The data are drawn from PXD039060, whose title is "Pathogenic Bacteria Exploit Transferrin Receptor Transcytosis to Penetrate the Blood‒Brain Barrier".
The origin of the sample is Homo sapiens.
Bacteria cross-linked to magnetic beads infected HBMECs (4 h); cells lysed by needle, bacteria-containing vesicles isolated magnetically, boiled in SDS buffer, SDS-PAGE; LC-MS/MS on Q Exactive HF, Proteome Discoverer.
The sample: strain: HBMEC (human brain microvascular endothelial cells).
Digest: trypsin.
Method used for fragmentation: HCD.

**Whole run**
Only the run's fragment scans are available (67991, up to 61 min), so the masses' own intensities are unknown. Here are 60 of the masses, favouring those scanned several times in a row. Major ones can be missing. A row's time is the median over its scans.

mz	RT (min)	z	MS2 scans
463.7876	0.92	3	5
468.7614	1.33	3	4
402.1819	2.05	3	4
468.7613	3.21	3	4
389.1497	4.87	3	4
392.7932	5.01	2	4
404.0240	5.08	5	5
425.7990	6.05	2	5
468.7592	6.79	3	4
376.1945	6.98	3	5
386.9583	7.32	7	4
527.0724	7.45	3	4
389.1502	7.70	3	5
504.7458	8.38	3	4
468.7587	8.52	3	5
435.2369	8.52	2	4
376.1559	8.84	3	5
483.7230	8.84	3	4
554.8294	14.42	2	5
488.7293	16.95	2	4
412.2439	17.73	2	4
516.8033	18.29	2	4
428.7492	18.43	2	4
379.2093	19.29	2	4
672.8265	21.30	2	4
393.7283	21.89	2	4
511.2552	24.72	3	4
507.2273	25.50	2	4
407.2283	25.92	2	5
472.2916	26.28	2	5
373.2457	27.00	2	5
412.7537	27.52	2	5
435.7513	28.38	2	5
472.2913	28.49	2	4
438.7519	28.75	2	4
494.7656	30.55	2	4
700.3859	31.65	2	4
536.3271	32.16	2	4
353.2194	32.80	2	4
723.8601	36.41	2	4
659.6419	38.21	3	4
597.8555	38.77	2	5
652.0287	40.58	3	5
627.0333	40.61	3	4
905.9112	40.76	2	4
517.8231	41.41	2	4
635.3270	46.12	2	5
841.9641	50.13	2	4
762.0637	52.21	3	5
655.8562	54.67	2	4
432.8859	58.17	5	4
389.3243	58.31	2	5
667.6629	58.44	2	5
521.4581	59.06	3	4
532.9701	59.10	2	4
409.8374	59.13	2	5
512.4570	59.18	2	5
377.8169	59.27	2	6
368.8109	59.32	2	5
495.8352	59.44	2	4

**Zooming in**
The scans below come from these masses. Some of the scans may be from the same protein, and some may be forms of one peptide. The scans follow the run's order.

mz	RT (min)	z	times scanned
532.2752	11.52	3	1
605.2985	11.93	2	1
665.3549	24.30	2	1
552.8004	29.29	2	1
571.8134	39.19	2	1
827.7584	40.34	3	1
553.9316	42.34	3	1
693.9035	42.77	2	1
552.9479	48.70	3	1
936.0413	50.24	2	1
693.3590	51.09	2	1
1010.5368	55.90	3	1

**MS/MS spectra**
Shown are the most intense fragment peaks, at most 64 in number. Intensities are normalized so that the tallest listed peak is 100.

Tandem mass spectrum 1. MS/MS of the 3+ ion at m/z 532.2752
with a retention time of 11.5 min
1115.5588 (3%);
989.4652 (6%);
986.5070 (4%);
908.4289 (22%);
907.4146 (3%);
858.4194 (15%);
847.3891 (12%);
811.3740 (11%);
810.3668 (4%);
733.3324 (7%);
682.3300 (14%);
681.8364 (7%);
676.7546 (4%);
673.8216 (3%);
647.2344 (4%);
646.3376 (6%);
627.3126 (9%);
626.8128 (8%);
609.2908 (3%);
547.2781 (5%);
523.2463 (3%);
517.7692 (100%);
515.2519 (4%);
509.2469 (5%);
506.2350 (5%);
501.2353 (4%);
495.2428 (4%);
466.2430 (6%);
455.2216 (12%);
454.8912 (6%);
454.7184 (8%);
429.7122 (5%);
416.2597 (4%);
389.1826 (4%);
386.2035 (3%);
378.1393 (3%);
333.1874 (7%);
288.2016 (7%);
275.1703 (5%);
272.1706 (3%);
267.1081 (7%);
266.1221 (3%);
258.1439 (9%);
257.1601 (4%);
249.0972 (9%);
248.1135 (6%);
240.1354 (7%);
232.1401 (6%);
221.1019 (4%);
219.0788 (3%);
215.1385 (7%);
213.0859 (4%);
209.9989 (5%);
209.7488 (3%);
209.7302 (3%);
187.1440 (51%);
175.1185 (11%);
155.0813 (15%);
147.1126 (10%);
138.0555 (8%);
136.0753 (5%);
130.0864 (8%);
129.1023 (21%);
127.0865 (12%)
Hits: {"TIQHEKPDLEEQK": "confident"}
Annotated peaks: 129.1023 is y1-H2O, 130.0864 is y1-NH3, 147.1126 is y1, 187.1440 is a2, 215.1385 is b2, 257.1601 is y2-H2O, 258.1439 is y2-NH3, 275.1703 is y2, 386.2035 is y3-H2O, 429.7122 is y7++, 609.2908 is b5, 626.8128 is y10++, 627.3126 is y10++ iso1, 646.3376 is y5, 681.8364 is y11-H2O++, 682.3300 is y11-NH3++, 858.4194 is y7, 986.5070 is y8, 1115.5588 is y9

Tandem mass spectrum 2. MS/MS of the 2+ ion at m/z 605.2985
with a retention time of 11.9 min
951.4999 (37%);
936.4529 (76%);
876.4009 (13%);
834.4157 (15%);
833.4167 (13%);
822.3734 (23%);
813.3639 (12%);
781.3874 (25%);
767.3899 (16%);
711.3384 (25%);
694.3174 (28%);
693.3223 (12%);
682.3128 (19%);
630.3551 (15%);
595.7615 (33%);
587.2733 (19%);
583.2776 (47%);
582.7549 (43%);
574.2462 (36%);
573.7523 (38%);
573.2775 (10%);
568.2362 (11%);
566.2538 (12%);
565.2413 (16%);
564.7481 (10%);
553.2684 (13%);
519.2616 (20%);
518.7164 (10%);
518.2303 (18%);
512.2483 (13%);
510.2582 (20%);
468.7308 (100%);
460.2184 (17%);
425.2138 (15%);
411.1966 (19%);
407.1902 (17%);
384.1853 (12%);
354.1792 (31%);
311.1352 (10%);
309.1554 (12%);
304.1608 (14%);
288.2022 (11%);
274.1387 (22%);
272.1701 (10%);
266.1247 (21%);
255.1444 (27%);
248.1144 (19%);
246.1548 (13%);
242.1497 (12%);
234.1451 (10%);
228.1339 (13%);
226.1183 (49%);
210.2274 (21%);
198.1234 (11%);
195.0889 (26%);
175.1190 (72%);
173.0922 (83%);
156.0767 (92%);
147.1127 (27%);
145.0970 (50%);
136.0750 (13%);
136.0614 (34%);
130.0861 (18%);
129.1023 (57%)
Hits: {"TATPQQAQEVH": "confident"}
Annotated peaks: 145.0970 is a2, 156.0767 is y1, 173.0922 is b2, 198.1234 is internal PQ-CO, 226.1183 is internal PQ, 255.1444 is y2, 274.1387 is b3, 354.1792 is internal PQQ, 384.1853 is y3, 411.1966 is y7-H2O++, 425.2138 is internal PQQA, 460.2184 is y8-NH3++, 468.7308 is y8++, 510.2582 is y9-H2O++, 512.2483 is y4, 519.2616 is y9++, 553.2684 is internal PQQAQ, 566.2538 is y5-NH3, 583.2776 is y5, 682.3128 is internal PQQAQE, 693.3223 is y6-H2O, 694.3174 is y6-NH3, 711.3384 is y6, 822.3734 is y7-NH3, 936.4529 is y8

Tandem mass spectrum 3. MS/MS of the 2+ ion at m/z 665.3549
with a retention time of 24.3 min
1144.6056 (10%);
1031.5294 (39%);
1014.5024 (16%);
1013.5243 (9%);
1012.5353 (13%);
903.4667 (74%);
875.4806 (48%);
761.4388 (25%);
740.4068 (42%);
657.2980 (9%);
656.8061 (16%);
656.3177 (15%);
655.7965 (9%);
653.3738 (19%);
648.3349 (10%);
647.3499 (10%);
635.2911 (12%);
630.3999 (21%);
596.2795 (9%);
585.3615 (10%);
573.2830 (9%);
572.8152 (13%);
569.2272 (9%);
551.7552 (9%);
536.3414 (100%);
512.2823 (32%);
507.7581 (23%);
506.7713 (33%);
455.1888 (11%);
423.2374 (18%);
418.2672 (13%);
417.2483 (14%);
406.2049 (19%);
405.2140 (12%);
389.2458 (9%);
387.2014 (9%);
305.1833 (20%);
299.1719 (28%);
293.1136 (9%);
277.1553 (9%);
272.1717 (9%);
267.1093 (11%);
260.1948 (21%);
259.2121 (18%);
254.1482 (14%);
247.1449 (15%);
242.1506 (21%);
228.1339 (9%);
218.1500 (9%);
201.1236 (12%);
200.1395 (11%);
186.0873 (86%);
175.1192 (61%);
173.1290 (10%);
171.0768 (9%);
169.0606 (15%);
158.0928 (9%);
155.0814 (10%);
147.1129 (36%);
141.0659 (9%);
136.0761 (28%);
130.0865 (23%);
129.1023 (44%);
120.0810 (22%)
Hits: {"ANIQYSHVLER": "probable"}
Annotated peaks: 136.0761 is immonium Y, 158.0928 is a2, 169.0606 is b2-NH3, 175.1192 is y1, 186.0873 is b2, 299.1719 is b3, 405.2140 is internal IQY, 417.2483 is y3, 507.7581 is y8-NH3++, 572.8152 is y9++, 653.3738 is y5, 740.4068 is y6, 903.4667 is y7, 1013.5243 is y8-H2O, 1014.5024 is y8-NH3, 1031.5294 is y8, 1144.6056 is y9

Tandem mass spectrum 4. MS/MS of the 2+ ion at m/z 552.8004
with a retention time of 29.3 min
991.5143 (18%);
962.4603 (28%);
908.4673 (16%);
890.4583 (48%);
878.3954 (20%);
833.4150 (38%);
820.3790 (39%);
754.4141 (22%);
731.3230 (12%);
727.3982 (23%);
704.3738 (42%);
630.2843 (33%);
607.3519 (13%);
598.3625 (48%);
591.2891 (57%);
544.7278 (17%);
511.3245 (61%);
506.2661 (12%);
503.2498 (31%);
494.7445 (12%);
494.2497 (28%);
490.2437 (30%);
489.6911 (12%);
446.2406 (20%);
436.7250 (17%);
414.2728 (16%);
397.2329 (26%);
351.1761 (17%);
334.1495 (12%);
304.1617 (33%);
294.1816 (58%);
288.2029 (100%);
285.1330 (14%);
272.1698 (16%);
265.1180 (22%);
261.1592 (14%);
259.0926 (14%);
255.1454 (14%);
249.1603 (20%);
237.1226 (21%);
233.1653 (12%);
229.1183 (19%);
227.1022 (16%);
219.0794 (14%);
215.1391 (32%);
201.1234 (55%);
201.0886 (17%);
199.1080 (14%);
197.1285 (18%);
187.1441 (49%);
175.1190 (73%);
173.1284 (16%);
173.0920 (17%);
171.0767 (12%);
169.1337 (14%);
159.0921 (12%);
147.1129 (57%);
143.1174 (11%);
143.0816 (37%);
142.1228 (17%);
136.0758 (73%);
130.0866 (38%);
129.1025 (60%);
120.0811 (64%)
Hits: {"ITYESPPGLK": "confident"}
Annotated peaks: 129.1025 is y1-H2O, 130.0866 is y1-NH3, 136.0758 is immonium Y, 147.1129 is y1, 187.1441 is a2, 197.1285 is b2-H2O, 215.1391 is b2, 414.2728 is y4, 436.7250 is y8-H2O++, 511.3245 is y5, 598.3625 is y6, 727.3982 is y7, 890.4583 is y8, 991.5143 is y9
Likely interfering peptide: AAEELTWER, 2+, precursor 552.77. Ions: 143.0816 is b2, 175.1190 is y1, 304.1617 is y2, 490.2437 is y3, 591.2891 is y4, 704.3738 is y5, 833.4150 is y6, 962.4603 is y7

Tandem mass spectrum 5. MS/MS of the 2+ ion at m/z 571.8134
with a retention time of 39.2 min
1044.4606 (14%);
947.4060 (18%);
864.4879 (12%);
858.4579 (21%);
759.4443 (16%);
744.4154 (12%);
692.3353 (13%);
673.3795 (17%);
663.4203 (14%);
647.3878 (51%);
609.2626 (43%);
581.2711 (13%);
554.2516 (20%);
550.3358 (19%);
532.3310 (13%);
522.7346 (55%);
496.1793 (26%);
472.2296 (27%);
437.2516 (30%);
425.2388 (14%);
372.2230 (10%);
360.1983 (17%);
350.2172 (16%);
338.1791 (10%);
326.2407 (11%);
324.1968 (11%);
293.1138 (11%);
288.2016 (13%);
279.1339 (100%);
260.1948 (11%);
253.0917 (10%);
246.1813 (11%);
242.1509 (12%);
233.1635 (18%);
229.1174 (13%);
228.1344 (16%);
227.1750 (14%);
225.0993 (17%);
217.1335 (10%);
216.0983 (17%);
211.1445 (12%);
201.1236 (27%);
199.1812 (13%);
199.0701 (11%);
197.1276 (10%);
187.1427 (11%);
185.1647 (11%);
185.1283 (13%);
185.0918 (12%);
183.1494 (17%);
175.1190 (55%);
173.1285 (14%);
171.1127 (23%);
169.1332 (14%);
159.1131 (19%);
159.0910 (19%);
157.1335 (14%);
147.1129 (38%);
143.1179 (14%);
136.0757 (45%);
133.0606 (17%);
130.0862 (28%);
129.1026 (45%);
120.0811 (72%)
Hits: {"VIHSILNSPY": "confident"}
Annotated peaks: 136.0757 is immonium Y, 185.1647 is a2, 279.1339 is y2, 350.2172 is b3, 437.2516 is b4, 550.3358 is b5, 663.4203 is b6, 864.4879 is b8

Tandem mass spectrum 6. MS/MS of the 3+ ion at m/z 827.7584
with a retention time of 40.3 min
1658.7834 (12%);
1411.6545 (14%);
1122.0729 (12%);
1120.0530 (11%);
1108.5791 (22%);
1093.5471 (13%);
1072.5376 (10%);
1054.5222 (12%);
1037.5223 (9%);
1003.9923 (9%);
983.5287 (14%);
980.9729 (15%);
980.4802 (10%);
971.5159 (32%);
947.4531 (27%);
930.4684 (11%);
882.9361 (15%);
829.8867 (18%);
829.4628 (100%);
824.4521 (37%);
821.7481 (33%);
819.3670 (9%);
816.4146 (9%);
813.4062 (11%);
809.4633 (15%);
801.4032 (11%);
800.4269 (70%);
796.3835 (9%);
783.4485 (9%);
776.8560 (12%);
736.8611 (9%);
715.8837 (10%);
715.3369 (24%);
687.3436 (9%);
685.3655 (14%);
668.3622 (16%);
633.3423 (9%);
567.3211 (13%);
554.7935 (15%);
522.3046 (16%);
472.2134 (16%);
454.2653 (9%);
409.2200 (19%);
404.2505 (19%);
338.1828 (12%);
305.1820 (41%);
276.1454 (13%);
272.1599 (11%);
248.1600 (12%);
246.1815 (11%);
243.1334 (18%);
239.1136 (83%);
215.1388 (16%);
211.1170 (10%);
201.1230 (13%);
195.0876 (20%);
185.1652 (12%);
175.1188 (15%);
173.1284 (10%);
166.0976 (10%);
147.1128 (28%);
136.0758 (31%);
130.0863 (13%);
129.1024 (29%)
Hits: {"HTVALSTIGESNYHFGVTYVGTK": "confident"}
Annotated peaks: 129.1024 is y1-H2O, 130.0863 is y1-NH3, 136.0758 is immonium Y, 147.1128 is y1, 173.1284 is internal TV-CO, 201.1230 is internal TV, 211.1170 is a2, 215.1388 is internal TI, 239.1136 is b2, 248.1600 is y2, 272.1599 is internal TVA, 305.1820 is y3, 338.1828 is b3, 404.2505 is y4, 409.2200 is b4, 522.3046 is b5, 554.7935 is y10++, 668.3622 is y6, 687.3436 is b13++, 736.8611 is y13++, 821.7481 is precursor-H2O+++, 824.4521 is y8, 971.5159 is y9, 980.4802 is y18++, 1072.5376 is y20++, 1108.5791 is y10, 1122.0729 is y21++, 1658.7834 is y15

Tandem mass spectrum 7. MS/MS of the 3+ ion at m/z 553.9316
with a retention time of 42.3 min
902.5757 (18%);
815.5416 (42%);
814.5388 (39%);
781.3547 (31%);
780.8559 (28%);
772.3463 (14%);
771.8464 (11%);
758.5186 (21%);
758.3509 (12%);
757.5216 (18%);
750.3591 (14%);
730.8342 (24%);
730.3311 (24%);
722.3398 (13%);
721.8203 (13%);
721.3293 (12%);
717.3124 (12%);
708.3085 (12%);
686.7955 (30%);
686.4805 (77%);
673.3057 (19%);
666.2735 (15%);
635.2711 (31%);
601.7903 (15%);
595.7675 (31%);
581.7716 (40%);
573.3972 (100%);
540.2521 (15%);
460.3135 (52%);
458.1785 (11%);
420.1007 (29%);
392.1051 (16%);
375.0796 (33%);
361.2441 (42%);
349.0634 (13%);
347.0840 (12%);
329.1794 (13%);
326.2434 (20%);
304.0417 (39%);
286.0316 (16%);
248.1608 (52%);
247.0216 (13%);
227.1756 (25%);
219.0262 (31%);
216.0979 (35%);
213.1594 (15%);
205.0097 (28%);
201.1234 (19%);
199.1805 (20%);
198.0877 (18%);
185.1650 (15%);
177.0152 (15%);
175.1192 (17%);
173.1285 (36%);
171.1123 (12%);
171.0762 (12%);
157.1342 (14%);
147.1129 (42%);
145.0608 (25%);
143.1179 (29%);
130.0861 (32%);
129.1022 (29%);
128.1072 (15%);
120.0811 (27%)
Hits: {"VTNGAFTGEISPGMIK and a calcium ion in place of two protons (+37.947 Da), position not fixed by the fragments": "possible"}
Annotated peaks: 120.0811 is immonium F, 129.1022 is y1-H2O, 130.0861 is y1-NH3, 147.1129 is y1, 173.1285 is a2, 201.1234 is b2, 673.3057 is y13++, 721.3293 is y14-H2O++, 721.8203 is y14-NH3++, 730.3311 is y14++, 730.8342 is y14++ iso1, 771.8464 is y15-H2O++, 772.3463 is y15-NH3++, 780.8559 is y15++, 781.3547 is y15++ iso1

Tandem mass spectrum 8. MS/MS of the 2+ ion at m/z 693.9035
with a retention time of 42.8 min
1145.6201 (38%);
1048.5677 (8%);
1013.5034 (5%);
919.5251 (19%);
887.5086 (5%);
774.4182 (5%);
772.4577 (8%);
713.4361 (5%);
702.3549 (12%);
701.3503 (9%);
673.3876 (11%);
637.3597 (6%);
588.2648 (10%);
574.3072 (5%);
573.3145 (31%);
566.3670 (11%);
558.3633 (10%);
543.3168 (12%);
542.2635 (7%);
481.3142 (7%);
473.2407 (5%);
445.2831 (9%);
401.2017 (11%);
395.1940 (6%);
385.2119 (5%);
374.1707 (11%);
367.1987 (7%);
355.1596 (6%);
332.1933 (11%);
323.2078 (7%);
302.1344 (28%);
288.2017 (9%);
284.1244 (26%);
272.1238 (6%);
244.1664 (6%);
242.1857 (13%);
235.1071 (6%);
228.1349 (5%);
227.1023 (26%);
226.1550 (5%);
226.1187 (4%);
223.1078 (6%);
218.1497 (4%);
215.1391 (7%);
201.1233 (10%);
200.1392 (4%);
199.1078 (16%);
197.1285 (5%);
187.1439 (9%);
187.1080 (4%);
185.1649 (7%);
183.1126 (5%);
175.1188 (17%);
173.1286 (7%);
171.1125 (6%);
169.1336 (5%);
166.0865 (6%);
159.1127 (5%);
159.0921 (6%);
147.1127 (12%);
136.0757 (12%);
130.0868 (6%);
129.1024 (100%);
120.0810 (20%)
Hits: {"LKPEFVDIINAK": "confident"}
Annotated peaks: 120.0810 is immonium F, 129.1024 is y1-H2O, 130.0868 is y1-NH3, 147.1127 is y1, 200.1392 is y2-H2O, 201.1233 is y2-NH3, 218.1497 is y2, 242.1857 is b2, 332.1933 is y3, 374.1707 is internal PEF, 473.2407 is internal PEFV, 558.3633 is y5, 573.3145 is y10++, 588.2648 is internal PEFVD, 637.3597 is y11++, 673.3876 is y6, 701.3503 is internal PEFVDI, 772.4577 is y7, 919.5251 is y8, 1048.5677 is y9, 1145.6201 is y10

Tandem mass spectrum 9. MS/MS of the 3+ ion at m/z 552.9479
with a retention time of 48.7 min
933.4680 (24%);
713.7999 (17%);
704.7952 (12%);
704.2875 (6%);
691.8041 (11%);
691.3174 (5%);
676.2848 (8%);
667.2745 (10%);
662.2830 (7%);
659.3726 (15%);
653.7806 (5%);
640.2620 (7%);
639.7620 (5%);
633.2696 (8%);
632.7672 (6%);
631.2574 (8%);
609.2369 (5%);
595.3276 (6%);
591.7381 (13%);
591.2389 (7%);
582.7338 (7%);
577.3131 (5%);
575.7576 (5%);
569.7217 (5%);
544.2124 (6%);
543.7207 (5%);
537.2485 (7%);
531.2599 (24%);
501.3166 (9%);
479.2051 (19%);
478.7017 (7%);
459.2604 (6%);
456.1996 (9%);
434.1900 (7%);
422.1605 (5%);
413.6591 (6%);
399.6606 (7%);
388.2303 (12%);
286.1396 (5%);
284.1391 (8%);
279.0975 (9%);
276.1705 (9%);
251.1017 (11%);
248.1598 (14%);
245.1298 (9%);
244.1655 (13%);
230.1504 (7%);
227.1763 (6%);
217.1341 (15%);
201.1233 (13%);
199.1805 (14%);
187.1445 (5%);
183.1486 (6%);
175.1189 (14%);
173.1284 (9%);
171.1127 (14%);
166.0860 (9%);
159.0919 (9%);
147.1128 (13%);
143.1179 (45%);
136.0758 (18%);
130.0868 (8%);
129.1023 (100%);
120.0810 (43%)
Hits: {"GLDYFKPWLSSDTK": "probable"}
Annotated peaks: 120.0810 is immonium F, 129.1023 is y1-H2O, 130.0868 is y1-NH3, 136.0758 is immonium Y, 143.1179 is a2, 147.1128 is y1, 159.0919 is immonium W, 171.1127 is b2, 230.1504 is y2-H2O, 248.1598 is y2, 286.1396 is b3, 537.2485 is y5, 933.4680 is y8

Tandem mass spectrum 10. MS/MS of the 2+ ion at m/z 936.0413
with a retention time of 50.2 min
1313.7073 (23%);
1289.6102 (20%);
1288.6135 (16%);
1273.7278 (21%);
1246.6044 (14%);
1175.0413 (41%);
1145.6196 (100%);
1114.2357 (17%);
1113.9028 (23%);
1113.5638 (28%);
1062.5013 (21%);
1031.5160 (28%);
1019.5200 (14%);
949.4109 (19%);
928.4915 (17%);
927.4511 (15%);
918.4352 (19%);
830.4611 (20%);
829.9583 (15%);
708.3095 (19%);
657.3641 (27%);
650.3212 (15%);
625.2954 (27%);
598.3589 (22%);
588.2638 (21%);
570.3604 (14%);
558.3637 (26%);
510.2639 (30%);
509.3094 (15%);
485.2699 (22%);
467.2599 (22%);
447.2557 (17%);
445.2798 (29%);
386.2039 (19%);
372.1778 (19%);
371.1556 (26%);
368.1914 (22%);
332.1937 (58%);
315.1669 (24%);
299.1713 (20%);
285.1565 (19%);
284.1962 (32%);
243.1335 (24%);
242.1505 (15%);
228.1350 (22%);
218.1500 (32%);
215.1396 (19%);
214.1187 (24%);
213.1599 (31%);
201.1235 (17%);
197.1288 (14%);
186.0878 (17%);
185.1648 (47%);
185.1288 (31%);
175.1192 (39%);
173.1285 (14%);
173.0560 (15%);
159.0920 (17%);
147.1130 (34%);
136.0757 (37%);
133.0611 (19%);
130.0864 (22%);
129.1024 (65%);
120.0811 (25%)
Compared with scan 8, this peptide measures about 484.28 Da heavier. Shared peaks include scan 8's y1, y2, y3, y5 and y10.
Hits: {"LVGGASLKPEFVDIINAK": "confident"}
Annotated peaks: 120.0811 is immonium F, 129.1024 is y1-H2O, 130.0864 is y1-NH3, 147.1130 is y1, 185.1648 is a2, 186.0878 is internal GGA, 201.1235 is y2-NH3, 213.1599 is b2, 214.1187 is internal VGG, 218.1500 is y2, 285.1565 is internal VGGA, 299.1713 is internal INA, 315.1669 is y3-NH3, 332.1937 is y3, 445.2798 is y4, 467.2599 is b6-H2O, 485.2699 is b6, 558.3637 is y5, 570.3604 is a7, 588.2638 is internal PEFVD, 598.3589 is b7, 657.3641 is b13++, 829.9583 is y16++, 830.4611 is y16++ iso1, 1145.6196 is y10, 1273.7278 is y11, 1313.7073 is b13

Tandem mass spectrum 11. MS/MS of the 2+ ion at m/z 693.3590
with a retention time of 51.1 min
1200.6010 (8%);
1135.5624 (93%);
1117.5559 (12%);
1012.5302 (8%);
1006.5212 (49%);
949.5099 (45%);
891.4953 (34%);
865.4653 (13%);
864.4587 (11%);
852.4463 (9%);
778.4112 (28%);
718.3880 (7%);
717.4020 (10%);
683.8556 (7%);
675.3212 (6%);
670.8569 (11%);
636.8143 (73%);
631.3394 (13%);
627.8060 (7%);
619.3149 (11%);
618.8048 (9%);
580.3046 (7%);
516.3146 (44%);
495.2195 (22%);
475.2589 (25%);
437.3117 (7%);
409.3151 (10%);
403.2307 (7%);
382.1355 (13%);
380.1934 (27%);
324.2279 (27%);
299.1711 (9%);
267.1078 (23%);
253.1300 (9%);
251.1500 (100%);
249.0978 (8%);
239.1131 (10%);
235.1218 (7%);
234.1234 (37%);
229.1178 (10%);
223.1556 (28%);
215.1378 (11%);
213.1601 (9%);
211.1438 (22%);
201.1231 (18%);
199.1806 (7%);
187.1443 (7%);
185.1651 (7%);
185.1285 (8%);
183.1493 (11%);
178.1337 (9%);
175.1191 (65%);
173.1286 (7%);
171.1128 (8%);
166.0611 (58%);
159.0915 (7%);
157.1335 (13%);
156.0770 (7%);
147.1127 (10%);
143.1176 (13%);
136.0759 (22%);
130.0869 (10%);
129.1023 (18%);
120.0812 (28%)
Hits: {"IHEDIFDIIDR": "confident"}
Annotated peaks: 120.0812 is immonium F, 175.1191 is y1, 201.1231 is internal DI-CO, 223.1556 is a2, 229.1178 is internal DI, 239.1131 is internal HE-CO, 249.0978 is internal HE-H2O, 251.1500 is b2, 267.1078 is internal HE, 380.1934 is b3, 382.1355 is internal HED, 403.2307 is y3, 495.2195 is b4, 516.3146 is y4, 627.8060 is y10-H2O++, 631.3394 is y5, 636.8143 is y10++, 778.4112 is y6, 891.4953 is y7, 1006.5212 is y8, 1117.5559 is y9-H2O, 1135.5624 is y9

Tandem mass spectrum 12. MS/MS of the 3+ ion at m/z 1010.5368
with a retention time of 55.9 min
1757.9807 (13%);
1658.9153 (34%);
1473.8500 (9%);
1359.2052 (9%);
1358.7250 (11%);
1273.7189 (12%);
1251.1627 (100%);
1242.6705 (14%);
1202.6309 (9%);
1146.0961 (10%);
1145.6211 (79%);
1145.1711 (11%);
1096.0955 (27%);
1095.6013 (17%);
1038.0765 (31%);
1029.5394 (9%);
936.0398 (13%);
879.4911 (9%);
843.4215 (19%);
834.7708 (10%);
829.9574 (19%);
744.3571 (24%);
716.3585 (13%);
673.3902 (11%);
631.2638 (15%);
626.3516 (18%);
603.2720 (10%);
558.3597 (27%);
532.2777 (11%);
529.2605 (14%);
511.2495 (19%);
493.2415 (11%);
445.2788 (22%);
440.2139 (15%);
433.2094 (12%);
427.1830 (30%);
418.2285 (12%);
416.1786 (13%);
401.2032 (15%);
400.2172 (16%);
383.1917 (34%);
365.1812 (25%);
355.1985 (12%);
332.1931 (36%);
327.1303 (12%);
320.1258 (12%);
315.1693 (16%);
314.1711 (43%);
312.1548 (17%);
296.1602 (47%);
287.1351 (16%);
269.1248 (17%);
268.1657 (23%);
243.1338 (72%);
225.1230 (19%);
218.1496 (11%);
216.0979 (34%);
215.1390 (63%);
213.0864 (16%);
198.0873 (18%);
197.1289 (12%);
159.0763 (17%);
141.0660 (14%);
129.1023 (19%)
Against scan 10, the neutral mass is about 1158.52 Da heavier. The peaks in common include that scan's y2, y3, y4, y5, y10, y11 and y16++.
Hits: {"ELASQPDVDGFLVGGASLKPEFVDIINAK": "confident"}
Annotated peaks: 129.1023 is y1-H2O, 141.0660 is internal AS-H2O, 159.0763 is internal AS, 198.0873 is internal SQ-H2O, 213.0864 is internal PD, 215.1390 is a2, 216.0979 is internal SQ, 218.1496 is y2, 225.1230 is b2-H2O, 243.1338 is b2, 269.1248 is internal ASQ-H2O, 287.1351 is internal ASQ, 296.1602 is b3-H2O, 312.1548 is internal PDV, 314.1711 is b3, 315.1693 is y3-NH3, 320.1258 is internal DGF, 332.1931 is y3, 355.1985 is internal KPE, 383.1917 is b4-H2O, 400.2172 is internal LASQ, 401.2032 is b4, 427.1830 is internal PDVD, 433.2094 is internal DGFL, 440.2139 is internal QPDV, 445.2788 is y4, 511.2495 is b5-H2O, 529.2605 is b5, 558.3597 is y5, 673.3902 is y6, 829.9574 is y16++, 879.4911 is y17++, 936.0398 is y18++, 1038.0765 is y20++, 1095.6013 is y21++, 1096.0955 is y21++ iso1, 1145.6211 is y10, 1202.6309 is y23++, 1242.6705 is y24-NH3++, 1251.1627 is y24++, 1273.7189 is y11, 1358.7250 is y26++, 1473.8500 is y13, 1658.9153 is y16, 1757.9807 is y17

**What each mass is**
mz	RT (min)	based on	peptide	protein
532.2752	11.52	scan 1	TIQHEKPDLEEQK	DYNC2H1
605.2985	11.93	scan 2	TATPQQAQEVH	TPI1
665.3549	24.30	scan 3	ANIQYSHVLER	DYNC2H1
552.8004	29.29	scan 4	ITYESPPGLK	DYNC2H1
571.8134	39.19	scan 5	VIHSILNSPY	TUBG1 (or a close relative)
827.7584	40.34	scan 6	HTVALSTIGESNYHFGVTYVGTK	TOMM40
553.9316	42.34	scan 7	VTNGAFTGEISPGMIK + a calcium ion in place of two protons (+37.947 Da) (site open) (only a guess)	TPI1, if the peptide is right
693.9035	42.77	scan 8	LKPEFVDIINAK	TPI1
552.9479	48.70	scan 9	GLDYFKPWLSSDTK	DYNC2H1
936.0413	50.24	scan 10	LVGGASLKPEFVDIINAK	TPI1
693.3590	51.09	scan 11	IHEDIFDIIDR	TUBG1 (or a close relative)
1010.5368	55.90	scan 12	ELASQPDVDGFLVGGASLKPEFVDIINAK	TPI1

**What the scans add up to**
- Scans 1, 3, 4 and 9: 4 peptides of Cytoplasmic dynein 2 heavy chain 1 (DYNC2H1, Q8NCM8). These scans cover residues 2271-2284, 3095-3105, 3407-3419 and 3828-3837 of its 4307 residues.
- Scans 2, 8, 10 and 12: 4 peptides of Triosephosphate isomerase (TPI1, P60174). These scans cover residues 176-186 and 220-248 of its 249 residues. Scan 7 may belong here too.
- Scans 5 and 11: 2 peptides of Tubulin gamma-1 chain (TUBG1, P23258). These scans cover residues 73-82 and 114-124 of its 451 residues. Each could also come from a close relative.